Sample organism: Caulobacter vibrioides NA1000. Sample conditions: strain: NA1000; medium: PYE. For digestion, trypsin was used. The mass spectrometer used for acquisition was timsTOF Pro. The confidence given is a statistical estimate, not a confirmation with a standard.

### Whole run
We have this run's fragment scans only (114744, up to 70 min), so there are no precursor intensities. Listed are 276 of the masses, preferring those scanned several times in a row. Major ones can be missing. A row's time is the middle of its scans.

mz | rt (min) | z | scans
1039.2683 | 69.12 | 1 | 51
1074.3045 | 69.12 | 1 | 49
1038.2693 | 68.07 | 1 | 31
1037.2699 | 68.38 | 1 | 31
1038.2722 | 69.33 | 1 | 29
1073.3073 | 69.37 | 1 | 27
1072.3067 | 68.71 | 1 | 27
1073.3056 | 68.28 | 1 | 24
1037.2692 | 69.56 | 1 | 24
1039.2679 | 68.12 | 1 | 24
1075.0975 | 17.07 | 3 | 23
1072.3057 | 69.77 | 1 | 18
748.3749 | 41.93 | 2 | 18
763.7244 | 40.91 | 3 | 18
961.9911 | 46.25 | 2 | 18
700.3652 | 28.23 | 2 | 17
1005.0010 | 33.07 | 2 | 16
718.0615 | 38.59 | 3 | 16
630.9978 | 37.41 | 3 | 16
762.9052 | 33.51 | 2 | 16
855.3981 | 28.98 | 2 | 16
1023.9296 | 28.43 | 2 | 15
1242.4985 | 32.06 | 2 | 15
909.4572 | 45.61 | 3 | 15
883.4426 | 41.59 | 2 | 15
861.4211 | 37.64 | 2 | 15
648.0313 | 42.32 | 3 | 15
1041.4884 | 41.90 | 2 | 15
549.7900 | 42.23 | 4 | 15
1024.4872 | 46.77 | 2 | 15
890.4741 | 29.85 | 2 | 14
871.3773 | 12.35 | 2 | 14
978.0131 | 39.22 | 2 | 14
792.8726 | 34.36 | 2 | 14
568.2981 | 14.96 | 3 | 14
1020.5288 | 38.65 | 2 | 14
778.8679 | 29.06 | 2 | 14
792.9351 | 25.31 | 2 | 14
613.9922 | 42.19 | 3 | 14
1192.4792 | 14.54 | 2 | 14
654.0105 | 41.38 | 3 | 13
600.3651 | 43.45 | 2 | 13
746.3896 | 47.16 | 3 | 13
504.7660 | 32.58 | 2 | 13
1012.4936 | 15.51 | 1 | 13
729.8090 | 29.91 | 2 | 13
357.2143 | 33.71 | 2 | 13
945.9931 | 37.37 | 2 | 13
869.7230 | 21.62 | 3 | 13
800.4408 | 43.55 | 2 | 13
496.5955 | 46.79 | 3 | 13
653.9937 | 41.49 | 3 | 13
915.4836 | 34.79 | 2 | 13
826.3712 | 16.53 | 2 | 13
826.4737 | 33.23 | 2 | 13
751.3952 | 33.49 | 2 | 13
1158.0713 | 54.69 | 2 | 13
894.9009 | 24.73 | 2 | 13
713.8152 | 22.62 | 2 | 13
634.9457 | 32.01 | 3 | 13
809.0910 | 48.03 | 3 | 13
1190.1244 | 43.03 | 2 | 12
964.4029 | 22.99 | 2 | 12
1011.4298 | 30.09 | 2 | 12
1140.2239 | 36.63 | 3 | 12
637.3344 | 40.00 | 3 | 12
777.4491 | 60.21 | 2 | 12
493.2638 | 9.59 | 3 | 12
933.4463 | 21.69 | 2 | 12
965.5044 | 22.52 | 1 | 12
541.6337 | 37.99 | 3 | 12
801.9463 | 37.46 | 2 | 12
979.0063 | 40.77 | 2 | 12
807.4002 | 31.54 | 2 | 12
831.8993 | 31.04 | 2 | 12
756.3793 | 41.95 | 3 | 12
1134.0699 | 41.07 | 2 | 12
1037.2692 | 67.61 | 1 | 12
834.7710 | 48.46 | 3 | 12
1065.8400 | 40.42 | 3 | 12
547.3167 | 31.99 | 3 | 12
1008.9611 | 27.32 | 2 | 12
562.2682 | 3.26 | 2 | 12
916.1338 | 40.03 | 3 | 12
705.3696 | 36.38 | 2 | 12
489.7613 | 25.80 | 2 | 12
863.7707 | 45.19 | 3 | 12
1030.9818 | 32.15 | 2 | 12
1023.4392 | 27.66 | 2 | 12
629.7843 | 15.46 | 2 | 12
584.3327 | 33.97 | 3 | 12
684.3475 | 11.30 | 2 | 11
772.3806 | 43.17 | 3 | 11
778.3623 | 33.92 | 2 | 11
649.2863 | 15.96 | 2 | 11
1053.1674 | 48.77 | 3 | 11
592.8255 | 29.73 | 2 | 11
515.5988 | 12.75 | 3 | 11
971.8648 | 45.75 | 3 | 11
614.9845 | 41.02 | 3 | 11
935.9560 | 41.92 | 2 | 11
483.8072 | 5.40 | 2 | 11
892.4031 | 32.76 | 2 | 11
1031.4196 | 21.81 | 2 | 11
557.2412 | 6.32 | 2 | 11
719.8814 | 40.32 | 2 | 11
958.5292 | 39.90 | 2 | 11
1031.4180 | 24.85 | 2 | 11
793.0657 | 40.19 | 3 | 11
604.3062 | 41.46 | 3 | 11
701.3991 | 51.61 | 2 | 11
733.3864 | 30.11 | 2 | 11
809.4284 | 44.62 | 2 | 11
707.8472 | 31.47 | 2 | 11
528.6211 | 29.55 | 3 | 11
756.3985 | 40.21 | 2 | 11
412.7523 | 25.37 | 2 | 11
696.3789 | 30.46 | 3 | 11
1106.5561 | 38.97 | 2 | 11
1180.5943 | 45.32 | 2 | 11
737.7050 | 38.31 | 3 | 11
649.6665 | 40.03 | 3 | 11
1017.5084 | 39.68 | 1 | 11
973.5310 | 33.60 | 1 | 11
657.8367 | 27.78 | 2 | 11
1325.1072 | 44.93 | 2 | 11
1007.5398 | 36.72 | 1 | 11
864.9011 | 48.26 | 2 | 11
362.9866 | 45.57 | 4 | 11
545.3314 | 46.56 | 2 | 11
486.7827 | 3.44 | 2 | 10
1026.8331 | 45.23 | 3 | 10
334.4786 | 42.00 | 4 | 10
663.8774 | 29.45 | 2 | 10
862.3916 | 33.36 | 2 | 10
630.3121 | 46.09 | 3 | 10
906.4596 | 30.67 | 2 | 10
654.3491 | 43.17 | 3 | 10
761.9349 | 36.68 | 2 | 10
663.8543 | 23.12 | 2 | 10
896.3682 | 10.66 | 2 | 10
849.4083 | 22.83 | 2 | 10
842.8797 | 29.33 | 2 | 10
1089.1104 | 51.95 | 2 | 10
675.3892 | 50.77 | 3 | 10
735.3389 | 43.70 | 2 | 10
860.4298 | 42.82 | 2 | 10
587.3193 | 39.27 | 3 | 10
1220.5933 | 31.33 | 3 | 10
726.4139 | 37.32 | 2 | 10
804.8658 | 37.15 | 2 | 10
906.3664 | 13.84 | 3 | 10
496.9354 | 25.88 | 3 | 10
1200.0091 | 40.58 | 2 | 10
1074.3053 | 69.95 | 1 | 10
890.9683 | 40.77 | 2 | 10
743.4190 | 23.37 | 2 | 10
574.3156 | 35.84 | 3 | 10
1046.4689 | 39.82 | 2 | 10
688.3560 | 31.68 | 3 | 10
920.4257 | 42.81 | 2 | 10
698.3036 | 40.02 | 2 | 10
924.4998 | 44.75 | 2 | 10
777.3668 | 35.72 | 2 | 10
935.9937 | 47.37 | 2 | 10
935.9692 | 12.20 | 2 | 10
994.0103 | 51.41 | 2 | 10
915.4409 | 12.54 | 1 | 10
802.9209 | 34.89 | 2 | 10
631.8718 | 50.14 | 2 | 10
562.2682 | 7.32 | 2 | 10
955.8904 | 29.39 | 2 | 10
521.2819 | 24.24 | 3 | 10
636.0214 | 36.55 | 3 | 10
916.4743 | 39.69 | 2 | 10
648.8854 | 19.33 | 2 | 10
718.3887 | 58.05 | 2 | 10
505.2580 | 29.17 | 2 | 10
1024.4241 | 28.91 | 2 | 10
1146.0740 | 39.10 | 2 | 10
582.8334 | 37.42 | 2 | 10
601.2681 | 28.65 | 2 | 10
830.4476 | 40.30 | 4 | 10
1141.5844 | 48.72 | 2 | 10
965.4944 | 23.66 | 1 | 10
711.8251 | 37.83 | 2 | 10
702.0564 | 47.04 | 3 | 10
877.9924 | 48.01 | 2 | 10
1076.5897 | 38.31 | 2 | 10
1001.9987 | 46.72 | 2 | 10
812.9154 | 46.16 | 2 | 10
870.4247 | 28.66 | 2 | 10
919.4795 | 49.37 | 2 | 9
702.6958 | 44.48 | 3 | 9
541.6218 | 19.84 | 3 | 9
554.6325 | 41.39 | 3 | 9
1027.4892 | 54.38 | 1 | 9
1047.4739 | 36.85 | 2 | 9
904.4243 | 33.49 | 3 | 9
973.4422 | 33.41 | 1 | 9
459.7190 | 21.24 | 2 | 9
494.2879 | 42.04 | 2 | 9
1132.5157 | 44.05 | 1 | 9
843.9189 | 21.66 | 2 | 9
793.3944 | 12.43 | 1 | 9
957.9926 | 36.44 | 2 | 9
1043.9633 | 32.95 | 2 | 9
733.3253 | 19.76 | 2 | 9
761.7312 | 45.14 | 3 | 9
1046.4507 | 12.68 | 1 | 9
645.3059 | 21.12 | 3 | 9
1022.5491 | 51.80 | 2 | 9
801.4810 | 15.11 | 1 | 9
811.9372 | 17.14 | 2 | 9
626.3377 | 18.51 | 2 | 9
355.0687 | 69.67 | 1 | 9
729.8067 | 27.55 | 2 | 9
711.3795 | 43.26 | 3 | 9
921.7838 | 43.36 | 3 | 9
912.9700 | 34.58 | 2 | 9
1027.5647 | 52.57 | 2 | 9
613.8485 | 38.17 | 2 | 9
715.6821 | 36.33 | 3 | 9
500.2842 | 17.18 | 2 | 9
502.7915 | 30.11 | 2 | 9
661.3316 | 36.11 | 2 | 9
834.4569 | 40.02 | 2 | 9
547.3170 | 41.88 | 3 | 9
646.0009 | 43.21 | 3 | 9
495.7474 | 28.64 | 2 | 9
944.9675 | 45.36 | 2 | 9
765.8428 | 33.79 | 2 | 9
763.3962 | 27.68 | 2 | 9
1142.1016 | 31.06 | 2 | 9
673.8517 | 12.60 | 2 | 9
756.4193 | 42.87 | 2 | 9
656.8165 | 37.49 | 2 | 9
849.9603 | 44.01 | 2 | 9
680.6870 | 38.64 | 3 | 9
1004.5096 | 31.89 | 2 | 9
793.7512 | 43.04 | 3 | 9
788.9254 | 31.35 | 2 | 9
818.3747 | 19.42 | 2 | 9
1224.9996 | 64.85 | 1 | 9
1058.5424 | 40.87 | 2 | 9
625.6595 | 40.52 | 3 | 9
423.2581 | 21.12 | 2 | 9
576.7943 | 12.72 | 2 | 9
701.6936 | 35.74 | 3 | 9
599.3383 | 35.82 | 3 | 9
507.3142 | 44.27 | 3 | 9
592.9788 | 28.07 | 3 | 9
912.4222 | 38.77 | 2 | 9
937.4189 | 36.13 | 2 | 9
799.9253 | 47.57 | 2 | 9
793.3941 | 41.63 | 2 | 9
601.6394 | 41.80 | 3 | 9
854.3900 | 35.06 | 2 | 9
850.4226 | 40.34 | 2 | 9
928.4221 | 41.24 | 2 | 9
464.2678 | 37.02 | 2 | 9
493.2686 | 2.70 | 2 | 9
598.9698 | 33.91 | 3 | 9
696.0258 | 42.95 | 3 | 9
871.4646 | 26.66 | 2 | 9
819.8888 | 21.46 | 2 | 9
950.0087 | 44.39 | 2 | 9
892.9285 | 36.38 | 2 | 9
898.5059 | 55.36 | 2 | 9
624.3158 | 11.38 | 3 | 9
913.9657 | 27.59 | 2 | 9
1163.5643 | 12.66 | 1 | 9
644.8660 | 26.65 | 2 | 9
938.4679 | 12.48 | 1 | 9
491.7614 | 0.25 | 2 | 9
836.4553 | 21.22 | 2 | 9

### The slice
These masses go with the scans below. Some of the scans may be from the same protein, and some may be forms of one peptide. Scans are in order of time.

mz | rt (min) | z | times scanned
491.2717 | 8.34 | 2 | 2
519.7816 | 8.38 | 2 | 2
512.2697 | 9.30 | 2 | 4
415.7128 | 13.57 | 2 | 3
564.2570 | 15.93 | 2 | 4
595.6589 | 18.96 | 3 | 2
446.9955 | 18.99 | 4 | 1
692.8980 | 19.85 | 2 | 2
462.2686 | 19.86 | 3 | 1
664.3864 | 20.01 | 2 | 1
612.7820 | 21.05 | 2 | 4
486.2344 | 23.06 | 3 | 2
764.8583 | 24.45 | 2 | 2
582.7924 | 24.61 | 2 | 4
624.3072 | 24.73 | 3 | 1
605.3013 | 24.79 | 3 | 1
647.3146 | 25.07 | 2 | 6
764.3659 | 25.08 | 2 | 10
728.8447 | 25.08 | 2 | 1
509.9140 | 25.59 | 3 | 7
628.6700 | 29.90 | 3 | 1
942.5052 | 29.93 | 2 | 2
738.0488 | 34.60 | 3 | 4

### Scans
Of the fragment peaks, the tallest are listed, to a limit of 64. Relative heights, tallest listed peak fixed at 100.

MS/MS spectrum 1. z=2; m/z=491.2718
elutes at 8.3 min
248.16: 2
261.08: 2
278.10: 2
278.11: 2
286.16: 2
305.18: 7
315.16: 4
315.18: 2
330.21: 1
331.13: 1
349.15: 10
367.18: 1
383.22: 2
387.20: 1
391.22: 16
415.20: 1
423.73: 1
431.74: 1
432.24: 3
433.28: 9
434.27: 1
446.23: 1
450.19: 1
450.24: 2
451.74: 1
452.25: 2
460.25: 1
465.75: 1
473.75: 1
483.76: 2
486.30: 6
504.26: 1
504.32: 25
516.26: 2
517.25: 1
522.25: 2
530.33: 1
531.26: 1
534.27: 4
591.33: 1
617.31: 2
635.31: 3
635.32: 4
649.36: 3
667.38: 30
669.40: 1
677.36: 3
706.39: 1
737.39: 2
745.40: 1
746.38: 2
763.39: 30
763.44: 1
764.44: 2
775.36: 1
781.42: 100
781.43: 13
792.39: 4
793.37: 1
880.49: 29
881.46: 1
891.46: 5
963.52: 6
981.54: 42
Fragment ions: y2 248.16, y3 305.18, y4 433.28, y5 504.32, y6 667.38, y7 781.42, y7^2 391.22, y8 880.49, b3 315.16, b6 677.36, y5-H2O 486.30, y6-H2O 649.36, y8-H2O^2 431.74, y8-NH3^2 432.24, b5-H2O 531.26, precursor 981.54, internal-NY 278.11, internal-NYA 349.15
Possible sequences:
  TVNYAKGTK 99%
Protein: TonB-dependent outer membrane receptor ChvT (chvT, A0A0H3CCA6)

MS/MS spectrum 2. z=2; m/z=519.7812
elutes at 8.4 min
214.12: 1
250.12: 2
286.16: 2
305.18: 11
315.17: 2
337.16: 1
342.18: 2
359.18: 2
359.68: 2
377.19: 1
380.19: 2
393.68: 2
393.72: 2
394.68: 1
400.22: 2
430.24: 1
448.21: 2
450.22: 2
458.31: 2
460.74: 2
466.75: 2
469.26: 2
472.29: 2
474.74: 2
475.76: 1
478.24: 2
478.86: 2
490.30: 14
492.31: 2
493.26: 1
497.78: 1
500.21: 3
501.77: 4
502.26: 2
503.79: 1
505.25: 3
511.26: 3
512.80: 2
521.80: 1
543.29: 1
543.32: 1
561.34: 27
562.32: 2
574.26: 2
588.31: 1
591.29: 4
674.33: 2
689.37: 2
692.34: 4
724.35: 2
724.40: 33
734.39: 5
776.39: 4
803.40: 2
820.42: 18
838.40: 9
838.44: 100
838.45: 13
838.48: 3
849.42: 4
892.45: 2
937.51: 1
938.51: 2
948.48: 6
Against scan 1, this peptide measures about 57.02 Da heavier. Shared peaks include scan 1's b3 and y3. Moved by the same mass: that scan's b6 to 734.39, y4 to 490.30, y5 to 561.34, y6 to 724.40, y7 to 838.44.
Fragment ions: y3 305.18, y4 490.30, y5 561.34, y6 724.40, y7 838.44, y8 937.51, y8^2 469.26, b3 315.17, b4 478.24, b6 734.39, b8 892.45, y4-H2O 472.29, y5-H2O 543.32, y8-NH3^2 460.74, b6-NH3^2 359.18, precursor-NH3^2 511.26, internal-VN 214.12
Possible sequences:
  TVNYAK(+57.02)GTK 75%
Protein: TonB-dependent outer membrane receptor ChvT (chvT, A0A0H3CCA6), if the peptide is right

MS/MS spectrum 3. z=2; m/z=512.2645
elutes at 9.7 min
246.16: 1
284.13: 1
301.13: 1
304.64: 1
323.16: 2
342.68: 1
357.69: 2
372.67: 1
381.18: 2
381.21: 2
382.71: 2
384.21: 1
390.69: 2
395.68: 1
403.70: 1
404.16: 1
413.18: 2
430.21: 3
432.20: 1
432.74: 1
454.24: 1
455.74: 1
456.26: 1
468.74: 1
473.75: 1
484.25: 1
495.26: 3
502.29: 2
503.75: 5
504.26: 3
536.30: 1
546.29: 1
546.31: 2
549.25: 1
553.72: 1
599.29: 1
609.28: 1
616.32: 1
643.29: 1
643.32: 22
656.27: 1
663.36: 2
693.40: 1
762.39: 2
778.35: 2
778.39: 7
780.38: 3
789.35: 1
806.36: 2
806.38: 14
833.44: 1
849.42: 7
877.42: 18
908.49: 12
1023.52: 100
Fragment ions: y3 381.21, y4 495.26, y8 908.49, b4 430.21, b6 643.32, b7 806.38, b7^2 403.70, b8 877.42, b4-NH3 413.18, b7-NH3 789.35, a7 778.39, a8 849.42, precursor-NH3^2 503.75, precursor 1023.52
Possible sequences:
  DGRTVNYAK 99%
Protein: TonB-dependent outer membrane receptor ChvT (chvT, A0A0H3CCA6)

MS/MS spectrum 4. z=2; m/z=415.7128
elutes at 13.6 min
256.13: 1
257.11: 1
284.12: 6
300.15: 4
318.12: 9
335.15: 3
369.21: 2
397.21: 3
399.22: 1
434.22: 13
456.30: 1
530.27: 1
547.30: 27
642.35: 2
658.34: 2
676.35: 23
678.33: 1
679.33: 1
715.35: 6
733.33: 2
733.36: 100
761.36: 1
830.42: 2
Fragment ions: y2 335.15, y3 434.22, y4 547.30, y5 676.35, y6 733.36, b3 284.12, b4 397.21, y2-NH3 318.12, y4-NH3 530.27, y5-H2O 658.34, y6-H2O 715.35, a3 256.13, a4 369.21, precursor 830.42, internal-GEI 300.15, internal-GEIV 399.22
Possible sequences:
  PGEIVC(+57.02)R 99%
Protein: TonB-dependent outer membrane receptor ChvT (chvT, A0A0H3CCA6)

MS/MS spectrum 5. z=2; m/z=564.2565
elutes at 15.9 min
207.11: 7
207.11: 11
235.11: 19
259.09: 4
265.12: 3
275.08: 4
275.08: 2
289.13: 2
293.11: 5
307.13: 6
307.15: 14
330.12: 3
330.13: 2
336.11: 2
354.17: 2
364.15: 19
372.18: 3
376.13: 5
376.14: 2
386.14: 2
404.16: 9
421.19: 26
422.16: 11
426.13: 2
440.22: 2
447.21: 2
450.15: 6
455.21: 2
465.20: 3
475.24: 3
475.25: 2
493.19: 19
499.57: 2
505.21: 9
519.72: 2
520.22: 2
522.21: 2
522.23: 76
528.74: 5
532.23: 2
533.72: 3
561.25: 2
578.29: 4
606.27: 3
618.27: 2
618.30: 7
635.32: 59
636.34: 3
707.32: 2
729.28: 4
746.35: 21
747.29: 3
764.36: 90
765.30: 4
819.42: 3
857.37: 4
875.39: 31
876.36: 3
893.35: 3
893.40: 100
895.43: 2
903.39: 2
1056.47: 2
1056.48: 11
Fragment ions: y2 307.15, y3 421.19, y4 522.23, y5 635.32, y6 764.36, y7 893.40, y7^2 447.21, y8 1056.47, y8^2 528.74, b2 235.11, b3 364.15, b4 493.19, b5 606.27, b6 707.32, y2-H2O 289.13, y3-NH3 404.16, y4-NH3 505.21, y5-NH3 618.30, y6-H2O 746.35, y7-H2O 875.39, y7-NH3 876.36, y8-H2O^2 519.72, y8-NH3^2 520.22, a2 207.11, a4 465.20, a5 578.29, internal-EE 259.09, internal-EEI-H2O 354.17, internal-EEI 372.18, internal-TNC(+57.02) 376.13, internal-YEE 422.16
Possible sequences:
  AYEEITNC(+57.02)K 99%
Protein: TonB-dependent outer membrane receptor ChvT (chvT, A0A0H3CCA6)

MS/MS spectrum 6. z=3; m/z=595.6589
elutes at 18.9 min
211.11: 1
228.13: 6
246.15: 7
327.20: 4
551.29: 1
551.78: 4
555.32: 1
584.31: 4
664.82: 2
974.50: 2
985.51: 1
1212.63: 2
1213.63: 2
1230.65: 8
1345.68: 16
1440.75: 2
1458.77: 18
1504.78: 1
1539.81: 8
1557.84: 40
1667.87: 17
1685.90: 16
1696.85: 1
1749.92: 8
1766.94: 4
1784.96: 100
Fragment ions: y2 246.15, y9 974.50, y10^2 551.78, y11 1230.65, y12 1345.68, y13 1458.77, y14 1557.84, y15 1685.90, b2 228.13, b3 327.20, b5 555.32, b14 1539.81, y11-H2O 1212.63, y11-NH3 1213.63, y13-H2O 1440.75, y15-H2O 1667.87, b2-NH3 211.11, precursor 1784.96
Possible sequences:
  VQVLDKQGATIRDDAR 99%
Protein: TonB-dependent outer membrane receptor ChvT (chvT, A0A0H3CCA6)

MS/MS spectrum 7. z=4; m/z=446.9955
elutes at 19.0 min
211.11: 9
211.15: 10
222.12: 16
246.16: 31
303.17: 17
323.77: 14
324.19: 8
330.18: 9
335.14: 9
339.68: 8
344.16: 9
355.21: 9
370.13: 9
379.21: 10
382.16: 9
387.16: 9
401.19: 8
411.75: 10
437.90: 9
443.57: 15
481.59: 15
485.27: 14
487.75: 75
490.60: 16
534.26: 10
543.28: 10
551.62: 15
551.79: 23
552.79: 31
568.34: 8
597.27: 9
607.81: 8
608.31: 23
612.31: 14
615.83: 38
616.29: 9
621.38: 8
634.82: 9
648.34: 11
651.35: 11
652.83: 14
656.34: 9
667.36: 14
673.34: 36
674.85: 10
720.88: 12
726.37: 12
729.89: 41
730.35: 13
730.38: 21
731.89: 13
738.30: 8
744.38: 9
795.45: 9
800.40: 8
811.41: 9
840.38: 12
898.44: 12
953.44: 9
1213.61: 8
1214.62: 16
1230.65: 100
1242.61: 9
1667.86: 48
Fragment ions: y9^2 487.75, y10^2 551.79, y11 1230.65, y11^2 615.83, y12^2 673.34, y13^2 729.89, y3-NH3 344.16, y11-NH3 1213.61, y13-H2O^2 720.88, y15-H2O 1667.86, b11-H2O^2 568.34, internal-RDD 387.16
Possible sequences:
  VQVLDKQGATIRDDAR 90%
Protein: TonB-dependent outer membrane receptor ChvT (chvT, A0A0H3CCA6)

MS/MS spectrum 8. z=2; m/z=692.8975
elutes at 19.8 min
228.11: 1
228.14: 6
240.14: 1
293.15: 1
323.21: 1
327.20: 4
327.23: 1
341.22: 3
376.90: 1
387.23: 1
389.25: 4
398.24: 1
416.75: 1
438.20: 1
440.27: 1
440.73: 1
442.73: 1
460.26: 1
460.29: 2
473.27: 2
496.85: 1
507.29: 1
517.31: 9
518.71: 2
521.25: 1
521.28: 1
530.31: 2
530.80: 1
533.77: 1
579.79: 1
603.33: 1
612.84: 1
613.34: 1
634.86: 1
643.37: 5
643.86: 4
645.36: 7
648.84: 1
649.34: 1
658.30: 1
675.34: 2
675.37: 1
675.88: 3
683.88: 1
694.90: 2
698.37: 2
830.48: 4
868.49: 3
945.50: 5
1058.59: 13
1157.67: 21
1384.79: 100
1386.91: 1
Against scan 6, this peptide measures about 400.17 Da lighter. Shared peaks include scan 6's b2 and b3. Shifted by that mass: that scan's y11 to 830.48 (y7 here), y12 to 945.50 (y8 here), y13 to 1058.59 (y9 here), y14 to 1157.67 (y10 here).
Fragment ions: y3 389.25, y4 460.29, y5 517.31, y6 645.36, y7 830.48, y8 945.50, y8^2 473.27, y9 1058.59, y10 1157.67, y11^2 643.37, b2 228.14, b3 327.20, b7 868.49, y9-NH3^2 521.28, y11-NH3^2 634.86, precursor 1384.79, internal-QVL 341.22
Possible sequences:
  VQVLDK(+57.02)QGATIR 75%
Protein: TonB-dependent outer membrane receptor ChvT (chvT, A0A0H3CCA6), if the peptide is right

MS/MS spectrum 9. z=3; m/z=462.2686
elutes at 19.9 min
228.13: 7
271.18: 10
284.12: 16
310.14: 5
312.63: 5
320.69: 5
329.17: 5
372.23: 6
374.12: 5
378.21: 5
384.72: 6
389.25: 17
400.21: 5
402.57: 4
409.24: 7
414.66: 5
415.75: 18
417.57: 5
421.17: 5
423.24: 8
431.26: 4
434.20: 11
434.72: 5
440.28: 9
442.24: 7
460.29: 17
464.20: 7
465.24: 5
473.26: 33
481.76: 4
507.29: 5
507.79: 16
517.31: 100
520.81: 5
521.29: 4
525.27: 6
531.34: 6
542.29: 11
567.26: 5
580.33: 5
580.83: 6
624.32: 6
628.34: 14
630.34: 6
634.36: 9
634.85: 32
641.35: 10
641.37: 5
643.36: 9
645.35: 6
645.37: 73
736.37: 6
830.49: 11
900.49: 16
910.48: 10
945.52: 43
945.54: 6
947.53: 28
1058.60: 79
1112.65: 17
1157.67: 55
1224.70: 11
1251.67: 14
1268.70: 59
Compared with scan 7, the neutral mass is about 400.17 Da lighter. Moved by the same mass, divided by the ion's charge: that scan's y11 to 830.49 (y7 here), y11^2 to 415.75 (y7^2 here), y12^2 to 473.26 (y8^2 here).
Fragment ions: y3 389.25, y4 460.29, y5 517.31, y6 645.37, y7 830.49, y7^2 415.75, y8 945.52, y8^2 473.26, y9 1058.60, y10 1157.67, y11^2 643.36, b2 228.13, b4 440.28, y2-NH3 271.18, y3-NH3 372.23, y6-NH3 628.34, y9-NH3^2 521.29, y11-NH3 1268.70, y11-H2O^2 634.36, y11-NH3^2 634.85, internal-LDK(+57.02)Q 542.29
Possible sequences:
  VQVLDK(+57.02)QGATIR 90%
Protein: TonB-dependent outer membrane receptor ChvT (chvT, A0A0H3CCA6)

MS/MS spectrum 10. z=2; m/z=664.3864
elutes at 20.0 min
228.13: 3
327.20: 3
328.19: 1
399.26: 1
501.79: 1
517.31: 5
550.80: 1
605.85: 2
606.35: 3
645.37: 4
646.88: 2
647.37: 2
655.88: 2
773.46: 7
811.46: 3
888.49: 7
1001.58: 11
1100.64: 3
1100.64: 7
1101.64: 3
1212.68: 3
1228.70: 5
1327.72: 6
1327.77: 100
Compared with scan 9, this peptide measures about 57.03 Da lighter. The peaks in common include scan 9's b2, y5 and y6. Moved by the same mass: that scan's y7 to 773.46, y8 to 888.49, y9 to 1001.58, y10 to 1100.64.
Fragment ions: y5 517.31, y6 645.37, y7 773.46, y8 888.49, y9 1001.58, y10 1100.64, y11 1228.70, b2 228.13, b3 327.20, b7 811.46, y11-H2O^2 605.85, y11-NH3^2 606.35, precursor-NH3^2 655.88, precursor 1327.77, internal-VLD 328.19, y10 isotope 1101.64
Possible sequences:
  VQVLDKQGATIR 99%
Protein: TonB-dependent outer membrane receptor ChvT (chvT, A0A0H3CCA6)

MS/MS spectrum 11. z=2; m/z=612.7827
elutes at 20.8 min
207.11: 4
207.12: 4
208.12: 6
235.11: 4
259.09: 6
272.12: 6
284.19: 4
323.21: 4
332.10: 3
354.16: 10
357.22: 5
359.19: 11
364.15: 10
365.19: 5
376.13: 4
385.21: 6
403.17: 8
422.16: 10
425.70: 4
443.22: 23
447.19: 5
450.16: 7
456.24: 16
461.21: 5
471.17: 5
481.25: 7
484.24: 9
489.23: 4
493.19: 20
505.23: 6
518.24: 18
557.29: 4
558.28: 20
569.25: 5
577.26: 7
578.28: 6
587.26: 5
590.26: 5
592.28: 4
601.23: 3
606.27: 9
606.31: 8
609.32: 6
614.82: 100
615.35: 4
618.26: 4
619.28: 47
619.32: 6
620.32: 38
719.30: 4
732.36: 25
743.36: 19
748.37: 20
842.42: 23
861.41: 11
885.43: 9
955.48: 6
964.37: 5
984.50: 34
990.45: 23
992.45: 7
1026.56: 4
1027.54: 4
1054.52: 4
Against scan 5, the neutral mass is about 97.05 Da heavier. The peaks in common include scan 5's b2, b3, b4 and b5. Moved by the same mass: scan 5's y3 to 518.24 (y4 here), y4 to 619.28 (y5 here), y5 to 732.36 (y6 here), y6 to 861.41 (y7 here), y7 to 990.45 (y8 here).
Fragment ions: y4 518.24, y5 619.28, y6 732.36, y7 861.41, y8 990.45, y9^2 577.26, b2 235.11, b3 364.15, b4 493.19, b5 606.27, b8-NH3 964.37, a2 207.11, a5 578.28, internal-NC(+57.02)K 403.17
Possible sequences:
  AYEEITNC(+57.02)KP 99%
Protein: TonB-dependent outer membrane receptor ChvT (chvT, A0A0H3CCA6)

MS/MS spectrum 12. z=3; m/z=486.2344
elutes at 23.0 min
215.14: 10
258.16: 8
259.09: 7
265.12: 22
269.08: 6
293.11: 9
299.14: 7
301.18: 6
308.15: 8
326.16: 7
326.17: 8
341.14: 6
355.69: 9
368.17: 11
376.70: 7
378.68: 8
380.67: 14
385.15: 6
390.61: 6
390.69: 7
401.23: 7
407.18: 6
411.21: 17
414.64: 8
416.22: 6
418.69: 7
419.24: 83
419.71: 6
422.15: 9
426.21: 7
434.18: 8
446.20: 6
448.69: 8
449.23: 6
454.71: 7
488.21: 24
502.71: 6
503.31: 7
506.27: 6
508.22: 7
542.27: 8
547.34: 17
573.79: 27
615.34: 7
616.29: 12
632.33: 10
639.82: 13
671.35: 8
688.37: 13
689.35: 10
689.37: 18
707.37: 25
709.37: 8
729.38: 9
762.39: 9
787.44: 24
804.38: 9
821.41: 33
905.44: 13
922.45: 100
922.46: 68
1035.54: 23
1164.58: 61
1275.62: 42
Fragment ions: y3 419.24, y4 547.34, y5 707.37, y6 821.41, y6^2 411.21, y7 922.46, y8 1035.54, y9 1164.58, b3 422.15, y3-H2O 401.23, y6-NH3 804.38, y7-NH3 905.44, y9-H2O^2 573.79, y10-H2O 1275.62, a2 265.12
Possible sequences:
  YEEITNC(+57.02)KPFR 99%
Protein: TonB-dependent outer membrane receptor ChvT (chvT, A0A0H3CCA6)

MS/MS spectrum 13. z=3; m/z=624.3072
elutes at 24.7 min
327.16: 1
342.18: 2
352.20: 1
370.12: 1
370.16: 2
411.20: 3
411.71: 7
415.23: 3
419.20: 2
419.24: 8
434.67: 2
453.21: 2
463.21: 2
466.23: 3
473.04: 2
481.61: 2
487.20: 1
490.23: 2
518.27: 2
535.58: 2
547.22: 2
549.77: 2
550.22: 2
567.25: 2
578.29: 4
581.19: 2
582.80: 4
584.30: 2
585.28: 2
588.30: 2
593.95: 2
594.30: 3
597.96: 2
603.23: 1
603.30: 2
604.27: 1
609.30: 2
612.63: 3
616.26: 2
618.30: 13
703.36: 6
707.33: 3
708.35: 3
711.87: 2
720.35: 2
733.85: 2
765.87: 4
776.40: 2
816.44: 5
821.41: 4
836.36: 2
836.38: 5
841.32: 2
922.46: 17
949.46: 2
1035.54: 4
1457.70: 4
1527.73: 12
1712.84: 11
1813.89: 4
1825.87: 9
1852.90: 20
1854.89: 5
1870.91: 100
Compared with scan 12, the neutral mass is about 414.22 Da heavier. The peaks in common include that scan's y3, y6, y6^2, y7 and y8. Shifted by that mass: that scan's b3 to 836.38 (b7 here).
Fragment ions: y3 419.24, y6 821.41, y6^2 411.20, y7 922.46, y8 1035.54, y8^2 518.27, y9^2 582.80, y12 1527.73, y13 1712.84, y14 1813.89, b4 415.23, b5 578.29, b6 707.33, b7 836.38, b8 949.46, y7-NH3^2 453.21, b3-NH3 327.16, b8-H2O^2 466.23, precursor-H2O^3 618.30, precursor 1870.91
Possible sequences:
  GTK(+57.02)AYEEITNC(+57.02)KPFR 85%
  (+57.02)-GTKAYEEITNC(+57.02)KPFR 5%
Protein: TonB-dependent outer membrane receptor ChvT (chvT, A0A0H3CCA6)

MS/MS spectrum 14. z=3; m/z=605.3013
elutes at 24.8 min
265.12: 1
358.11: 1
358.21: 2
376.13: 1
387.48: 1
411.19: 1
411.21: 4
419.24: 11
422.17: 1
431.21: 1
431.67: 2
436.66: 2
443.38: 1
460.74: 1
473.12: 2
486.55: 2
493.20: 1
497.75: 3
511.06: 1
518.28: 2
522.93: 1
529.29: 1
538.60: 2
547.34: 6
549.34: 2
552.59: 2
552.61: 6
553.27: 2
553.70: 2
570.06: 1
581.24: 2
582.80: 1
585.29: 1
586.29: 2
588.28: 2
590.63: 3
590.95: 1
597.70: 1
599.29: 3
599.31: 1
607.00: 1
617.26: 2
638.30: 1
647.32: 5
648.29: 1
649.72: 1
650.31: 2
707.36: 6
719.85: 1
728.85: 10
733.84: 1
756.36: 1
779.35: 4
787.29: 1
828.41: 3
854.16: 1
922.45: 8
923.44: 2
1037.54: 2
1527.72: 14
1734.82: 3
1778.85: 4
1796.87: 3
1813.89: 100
Against scan 13, this peptide measures about 57.02 Da lighter. Recurring here: that scan's y3, y6^2, y7, y8^2, y9^2 and y12. Moved by the same mass: scan 13's b4 to 358.21, b6 to 650.31, b7 to 779.35.
Fragment ions: y3 419.24, y4 547.34, y5 707.36, y6^2 411.21, y7 922.45, y8^2 518.28, y9^2 582.80, y10^2 647.32, y11^2 728.85, y12 1527.72, y13^2 828.41, y13^3 552.61, y14^3 586.29, b4 358.21, b6 650.31, b7 779.35, y10-H2O^2 638.30, y11-H2O^2 719.85, precursor-H2O^3 599.29, precursor 1813.89, internal-TNC(+57.02) 376.13
Possible sequences:
  GTKAYEEITNC(+57.02)KPFR 99%
Protein: TonB-dependent outer membrane receptor ChvT (chvT, A0A0H3CCA6)

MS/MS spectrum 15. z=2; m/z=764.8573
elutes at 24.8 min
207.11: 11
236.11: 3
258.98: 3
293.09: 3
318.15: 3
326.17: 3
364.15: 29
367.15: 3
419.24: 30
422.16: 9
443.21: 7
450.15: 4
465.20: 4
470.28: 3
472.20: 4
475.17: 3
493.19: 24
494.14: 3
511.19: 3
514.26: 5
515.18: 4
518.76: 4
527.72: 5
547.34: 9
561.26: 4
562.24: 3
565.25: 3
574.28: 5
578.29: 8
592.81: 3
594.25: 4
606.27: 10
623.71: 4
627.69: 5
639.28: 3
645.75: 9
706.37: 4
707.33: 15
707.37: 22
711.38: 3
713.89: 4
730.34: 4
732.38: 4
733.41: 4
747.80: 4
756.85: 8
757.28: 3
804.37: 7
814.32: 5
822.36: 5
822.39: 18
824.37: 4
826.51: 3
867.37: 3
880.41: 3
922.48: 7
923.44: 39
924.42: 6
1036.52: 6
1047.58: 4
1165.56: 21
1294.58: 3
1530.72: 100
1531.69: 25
Relative to scan 12, this peptide measures about 72.02 Da heavier. Shared peaks include that scan's y3, y4 and y5.
Fragment ions: y3 419.24, y4 547.34, y5 707.37, y6 822.39, y7 923.44, y8 1036.52, y8^2 518.76, y9 1165.56, b3 364.15, b4 493.19, b5 606.27, b6 707.33, b7 822.36, y9-H2O^2 574.28, y10-NH3^2 639.28, a4 465.20
Possible sequences:
  AYEEITN(+0.98)C(+57.02)KPFR 99%
Protein: TonB-dependent outer membrane receptor ChvT (chvT, A0A0H3CCA6)

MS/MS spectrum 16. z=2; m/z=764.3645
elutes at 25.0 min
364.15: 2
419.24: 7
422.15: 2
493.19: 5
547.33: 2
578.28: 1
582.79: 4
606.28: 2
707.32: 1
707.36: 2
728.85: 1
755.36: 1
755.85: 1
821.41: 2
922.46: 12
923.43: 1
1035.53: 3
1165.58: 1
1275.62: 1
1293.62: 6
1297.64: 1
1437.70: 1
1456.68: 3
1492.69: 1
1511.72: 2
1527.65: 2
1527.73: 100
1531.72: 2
Against scan 15, the neutral mass is about 0.99 Da lighter. Recurring here: scan 15's b3, b4, b5, b6, y3, y4 and y5. Shifted by that mass: scan 15's y6 to 821.41, y7 to 922.46, y8 to 1035.53.
Fragment ions: y3 419.24, y4 547.33, y5 707.36, y6 821.41, y7 922.46, y8 1035.53, y9^2 582.79, y10 1293.62, y11 1456.68, y11^2 728.85, b3 364.15, b4 493.19, b5 606.28, b6 707.32, y10-H2O 1275.62, a5 578.28, precursor-H2O^2 755.36, precursor-NH3^2 755.85, precursor 1527.73, internal-YEE 422.15
Possible sequences:
  AYEEITNC(+57.02)KPFR 99%
Protein: TonB-dependent outer membrane receptor ChvT (chvT, A0A0H3CCA6)

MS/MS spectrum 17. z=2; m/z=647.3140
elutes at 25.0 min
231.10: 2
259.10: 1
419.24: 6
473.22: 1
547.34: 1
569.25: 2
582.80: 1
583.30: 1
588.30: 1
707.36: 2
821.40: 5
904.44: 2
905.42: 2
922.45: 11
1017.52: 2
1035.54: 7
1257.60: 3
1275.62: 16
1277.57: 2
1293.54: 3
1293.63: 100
Against scan 12, the neutral mass is about 163.07 Da lighter. Shared peaks include scan 12's y3, y4, y5, y6, y7 and y8.
Fragment ions: y3 419.24, y4 547.34, y5 707.36, y6 821.40, y7 922.45, y8 1035.54, y9^2 582.80, b2 259.10, b4 473.22, y7-H2O 904.44, y7-NH3 905.42, y8-H2O 1017.52, b5-H2O 569.25, a2 231.10, precursor 1293.63, y9^2 isotope 583.30
Possible sequences:
  EEITNC(+57.02)KPFR 99%
Protein: TonB-dependent outer membrane receptor ChvT (chvT, A0A0H3CCA6)

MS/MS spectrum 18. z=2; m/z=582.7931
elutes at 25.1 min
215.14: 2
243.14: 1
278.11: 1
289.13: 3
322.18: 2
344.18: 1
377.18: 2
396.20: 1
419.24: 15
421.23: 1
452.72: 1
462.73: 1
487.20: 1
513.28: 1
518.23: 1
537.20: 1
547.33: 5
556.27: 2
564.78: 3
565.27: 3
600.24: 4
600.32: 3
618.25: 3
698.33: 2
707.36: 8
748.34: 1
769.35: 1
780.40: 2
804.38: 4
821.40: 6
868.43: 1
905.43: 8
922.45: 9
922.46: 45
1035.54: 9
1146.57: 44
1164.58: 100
Relative to scan 17, this peptide measures about 129.04 Da lighter. Recurring here: scan 17's y3, y4, y5, y6, y7 and y8. Moved by the same mass: that scan's b4 to 344.18 (b3 here).
Fragment ions: y2 322.18, y3 419.24, y4 547.33, y5 707.36, y6 821.40, y7 922.46, y8 1035.54, b2 243.14, b3 344.18, b5 618.25, y6-NH3 804.38, y7-NH3 905.43, y7-H2O^2 452.72, b5-H2O 600.24, a2 215.14, precursor 1164.58
Possible sequences:
  EITNC(+57.02)KPFR 99%
Protein: TonB-dependent outer membrane receptor ChvT (chvT, A0A0H3CCA6)

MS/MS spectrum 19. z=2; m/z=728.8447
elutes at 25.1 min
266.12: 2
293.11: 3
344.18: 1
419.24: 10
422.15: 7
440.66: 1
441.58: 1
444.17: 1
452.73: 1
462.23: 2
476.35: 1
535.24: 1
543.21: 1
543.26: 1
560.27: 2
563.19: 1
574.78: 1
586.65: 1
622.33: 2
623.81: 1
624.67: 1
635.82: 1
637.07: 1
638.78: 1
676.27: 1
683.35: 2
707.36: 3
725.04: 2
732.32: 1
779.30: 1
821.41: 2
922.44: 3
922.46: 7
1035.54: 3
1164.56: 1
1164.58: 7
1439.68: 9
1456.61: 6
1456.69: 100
Same neutral mass as scan 12, at another charge, but 2 min later. Shared peaks include that scan's b3, y3, y5, y6, y7, y8 and y9.
Fragment ions: y3 419.24, y5 707.36, y6 821.41, y7 922.46, y8 1035.54, y9 1164.58, b2 293.11, b3 422.15, b4 535.24, b6-H2O 732.32, precursor 1456.69, internal-EIT 344.18
Possible sequences:
  YEEITNC(+57.02)KPFR 99%
Protein: TonB-dependent outer membrane receptor ChvT (chvT, A0A0H3CCA6)

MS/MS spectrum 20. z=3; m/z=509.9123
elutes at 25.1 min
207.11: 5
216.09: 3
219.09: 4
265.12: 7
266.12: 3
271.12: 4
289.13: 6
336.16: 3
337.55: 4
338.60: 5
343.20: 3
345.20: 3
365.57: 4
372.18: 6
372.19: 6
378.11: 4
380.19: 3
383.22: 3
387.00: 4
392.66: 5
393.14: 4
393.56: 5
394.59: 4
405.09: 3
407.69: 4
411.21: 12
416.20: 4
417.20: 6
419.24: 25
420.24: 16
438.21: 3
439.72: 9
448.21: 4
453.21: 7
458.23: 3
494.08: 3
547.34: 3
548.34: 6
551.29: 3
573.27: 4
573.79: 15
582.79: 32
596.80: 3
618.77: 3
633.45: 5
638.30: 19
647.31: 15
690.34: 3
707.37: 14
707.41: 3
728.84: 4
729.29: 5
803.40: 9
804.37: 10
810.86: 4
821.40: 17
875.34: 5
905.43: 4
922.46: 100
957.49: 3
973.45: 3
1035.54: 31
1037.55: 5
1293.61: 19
The same neutral mass as scan 16, in a different charge state and at about the same time. Shared peaks include that scan's y4, y5, y6, y7, y8, y9^2, y10 and y11^2.
Fragment ions: y3 419.24, y4 547.34, y5 707.37, y6 821.40, y6^2 411.21, y7 922.46, y8 1035.54, y9^2 582.79, y10 1293.61, y10^2 647.31, y11^2 728.84, y5-NH3 690.34, y6-NH3 804.37, y7-NH3 905.43, y7-NH3^2 453.21, y9-H2O^2 573.79, y10-H2O^2 638.30, a2 207.11, a3 336.16, internal-C(+57.02)K 289.13, internal-EEI 372.18, internal-EITN 458.23
Possible sequences:
  AYEEITNC(+57.02)KPFR 99%
Protein: TonB-dependent outer membrane receptor ChvT (chvT, A0A0H3CCA6)

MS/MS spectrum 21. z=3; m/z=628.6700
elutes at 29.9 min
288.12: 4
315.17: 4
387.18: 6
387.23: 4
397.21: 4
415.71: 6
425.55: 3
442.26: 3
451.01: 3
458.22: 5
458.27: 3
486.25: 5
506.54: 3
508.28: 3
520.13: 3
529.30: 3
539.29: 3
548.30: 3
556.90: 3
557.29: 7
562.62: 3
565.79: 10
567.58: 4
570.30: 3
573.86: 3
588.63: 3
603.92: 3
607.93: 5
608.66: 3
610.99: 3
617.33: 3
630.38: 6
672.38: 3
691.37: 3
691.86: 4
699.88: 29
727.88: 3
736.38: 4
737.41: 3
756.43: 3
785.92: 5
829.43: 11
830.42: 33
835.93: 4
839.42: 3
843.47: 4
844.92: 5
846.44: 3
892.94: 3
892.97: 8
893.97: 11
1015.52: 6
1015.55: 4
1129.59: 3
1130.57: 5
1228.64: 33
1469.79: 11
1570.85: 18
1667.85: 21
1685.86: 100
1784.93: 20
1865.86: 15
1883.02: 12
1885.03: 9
Fragment ions: y7 830.42, y7^2 415.71, y9 1015.55, y10 1129.59, y11 1228.64, y13^2 699.88, y14 1469.79, y15 1570.85, y15^2 785.92, y16 1685.86, y16^3 562.62, y17 1784.93, y17^2 892.97, b5 486.25, y13-NH3^2 691.37, y16-H2O 1667.85, b4-H2O 397.21, b8-H2O 737.41, b17-H2O^2 846.44, internal-DTA 288.12, internal-VDTA 387.18
Possible sequences:
  VVDTAGIVNGKPGEIVC(+57.02)R 99%
Protein: TonB-dependent outer membrane receptor ChvT (chvT, A0A0H3CCA6)

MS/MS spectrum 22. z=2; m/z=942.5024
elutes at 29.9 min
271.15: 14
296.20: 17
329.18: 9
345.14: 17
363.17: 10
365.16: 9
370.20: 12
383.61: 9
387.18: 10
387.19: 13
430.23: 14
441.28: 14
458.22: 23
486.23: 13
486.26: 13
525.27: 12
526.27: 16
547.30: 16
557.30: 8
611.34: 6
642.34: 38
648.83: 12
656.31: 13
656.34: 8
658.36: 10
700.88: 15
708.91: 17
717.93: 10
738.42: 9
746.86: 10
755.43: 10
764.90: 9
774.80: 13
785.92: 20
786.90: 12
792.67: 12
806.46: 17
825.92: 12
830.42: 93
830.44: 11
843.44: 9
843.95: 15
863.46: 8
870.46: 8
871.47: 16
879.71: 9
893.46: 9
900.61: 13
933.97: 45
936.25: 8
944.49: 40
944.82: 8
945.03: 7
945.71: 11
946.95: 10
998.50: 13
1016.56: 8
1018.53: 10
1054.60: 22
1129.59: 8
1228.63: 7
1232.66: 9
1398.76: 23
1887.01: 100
The same neutral mass as scan 21, at another charge and at about the same time. Shared peaks include scan 21's b5, y7, y10, y11 and y15^2.
Fragment ions: y4 547.30, y7 830.42, y10 1129.59, y11 1228.63, y13 1398.76, y15^2 785.92, y16^2 843.44, b5 486.26, b8 755.43, b11 1054.60, y9-NH3 998.50, b6-H2O 525.27, precursor-NH3^2 933.97, internal-DTAG 345.14, internal-VDTA 387.19, internal-PGEIVC(+57.02) 656.31
Possible sequences:
  VVDTAGIVNGKPGEIVC(+57.02)R 85%
Protein: TonB-dependent outer membrane receptor ChvT (chvT, A0A0H3CCA6)

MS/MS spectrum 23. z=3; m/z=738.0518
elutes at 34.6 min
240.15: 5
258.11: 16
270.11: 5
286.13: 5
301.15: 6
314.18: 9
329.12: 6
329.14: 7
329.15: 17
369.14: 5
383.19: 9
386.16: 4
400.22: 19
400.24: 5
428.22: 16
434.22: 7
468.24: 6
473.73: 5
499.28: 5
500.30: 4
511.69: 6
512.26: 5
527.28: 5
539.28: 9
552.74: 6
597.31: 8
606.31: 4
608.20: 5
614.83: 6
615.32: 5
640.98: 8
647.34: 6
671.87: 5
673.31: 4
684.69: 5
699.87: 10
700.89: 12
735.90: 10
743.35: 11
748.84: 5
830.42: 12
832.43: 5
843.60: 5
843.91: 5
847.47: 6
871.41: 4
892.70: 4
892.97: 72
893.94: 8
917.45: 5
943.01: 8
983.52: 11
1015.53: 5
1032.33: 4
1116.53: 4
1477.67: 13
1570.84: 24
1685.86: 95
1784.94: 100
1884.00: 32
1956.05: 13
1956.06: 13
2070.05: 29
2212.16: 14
Against scan 21, this peptide measures about 328.15 Da heavier. Shared peaks include scan 21's y7, y9, y13^2, y15, y16, y17 and y17^2.
Fragment ions: y3 434.22, y7 830.42, y9 1015.53, y11^2 614.83, y13^2 699.87, y15 1570.84, y16 1685.86, y17 1784.94, y17^2 892.97, y18 1884.00, y20 2070.05, b3 258.11, b4 329.15, b5 428.22, b6 527.28, b8 743.35, b10 871.41, y9-H2O^2 499.28, y11-NH3^2 606.31, a4 301.15, a5 400.22
Possible sequences:
  AADAVVDTAGIVNGKPGEIVC(+57.02)R 99%
Protein: TonB-dependent outer membrane receptor ChvT (chvT, A0A0H3CCA6)

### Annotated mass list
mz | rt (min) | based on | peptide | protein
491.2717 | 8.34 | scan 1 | TVNYAKGTK | chvT
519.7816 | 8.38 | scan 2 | TVNYAK(+57.02)GTK (uncertain) | chvT, if the peptide is right
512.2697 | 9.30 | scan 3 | DGRTVNYAK | chvT
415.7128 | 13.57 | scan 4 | PGEIVC(+57.02)R | chvT
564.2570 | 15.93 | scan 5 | AYEEITNC(+57.02)K | chvT
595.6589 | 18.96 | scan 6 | VQVLDKQGATIRDDAR | chvT
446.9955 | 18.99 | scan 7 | VQVLDKQGATIRDDAR | chvT
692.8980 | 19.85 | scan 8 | VQVLDK(+57.02)QGATIR (uncertain) | chvT, if the peptide is right
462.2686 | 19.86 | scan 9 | VQVLDK(+57.02)QGATIR | chvT
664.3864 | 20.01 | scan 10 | VQVLDKQGATIR | chvT
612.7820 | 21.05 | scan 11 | AYEEITNC(+57.02)KP | chvT
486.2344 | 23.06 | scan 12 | YEEITNC(+57.02)KPFR | chvT
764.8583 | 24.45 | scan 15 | AYEEITN(+0.98)C(+57.02)KPFR | chvT
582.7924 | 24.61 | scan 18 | EITNC(+57.02)KPFR | chvT
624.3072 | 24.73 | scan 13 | GTK(+57.02)AYEEITNC(+57.02)KPFR (site uncertain) | chvT
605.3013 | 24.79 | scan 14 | GTKAYEEITNC(+57.02)KPFR | chvT
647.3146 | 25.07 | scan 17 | EEITNC(+57.02)KPFR | chvT
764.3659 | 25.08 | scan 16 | AYEEITNC(+57.02)KPFR | chvT
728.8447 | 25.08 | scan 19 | YEEITNC(+57.02)KPFR | chvT
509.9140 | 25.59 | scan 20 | AYEEITNC(+57.02)KPFR | chvT
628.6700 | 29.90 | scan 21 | VVDTAGIVNGKPGEIVC(+57.02)R | chvT
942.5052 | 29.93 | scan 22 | VVDTAGIVNGKPGEIVC(+57.02)R | chvT
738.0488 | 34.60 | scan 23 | AADAVVDTAGIVNGKPGEIVC(+57.02)R | chvT

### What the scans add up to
- Scans 1, 3, 4, 5, 6, 7, 9, 10, 11, 12, 13, 14, 15, 16, 17, 18, 19, 20, 21, 22 and 23: 14 peptides of TonB-dependent outer membrane receptor ChvT (chvT, A0A0H3CCA6). These scans cover residues 539-576 and 580-603 of its 1093 residues. Scans 2 and 8 may belong here too.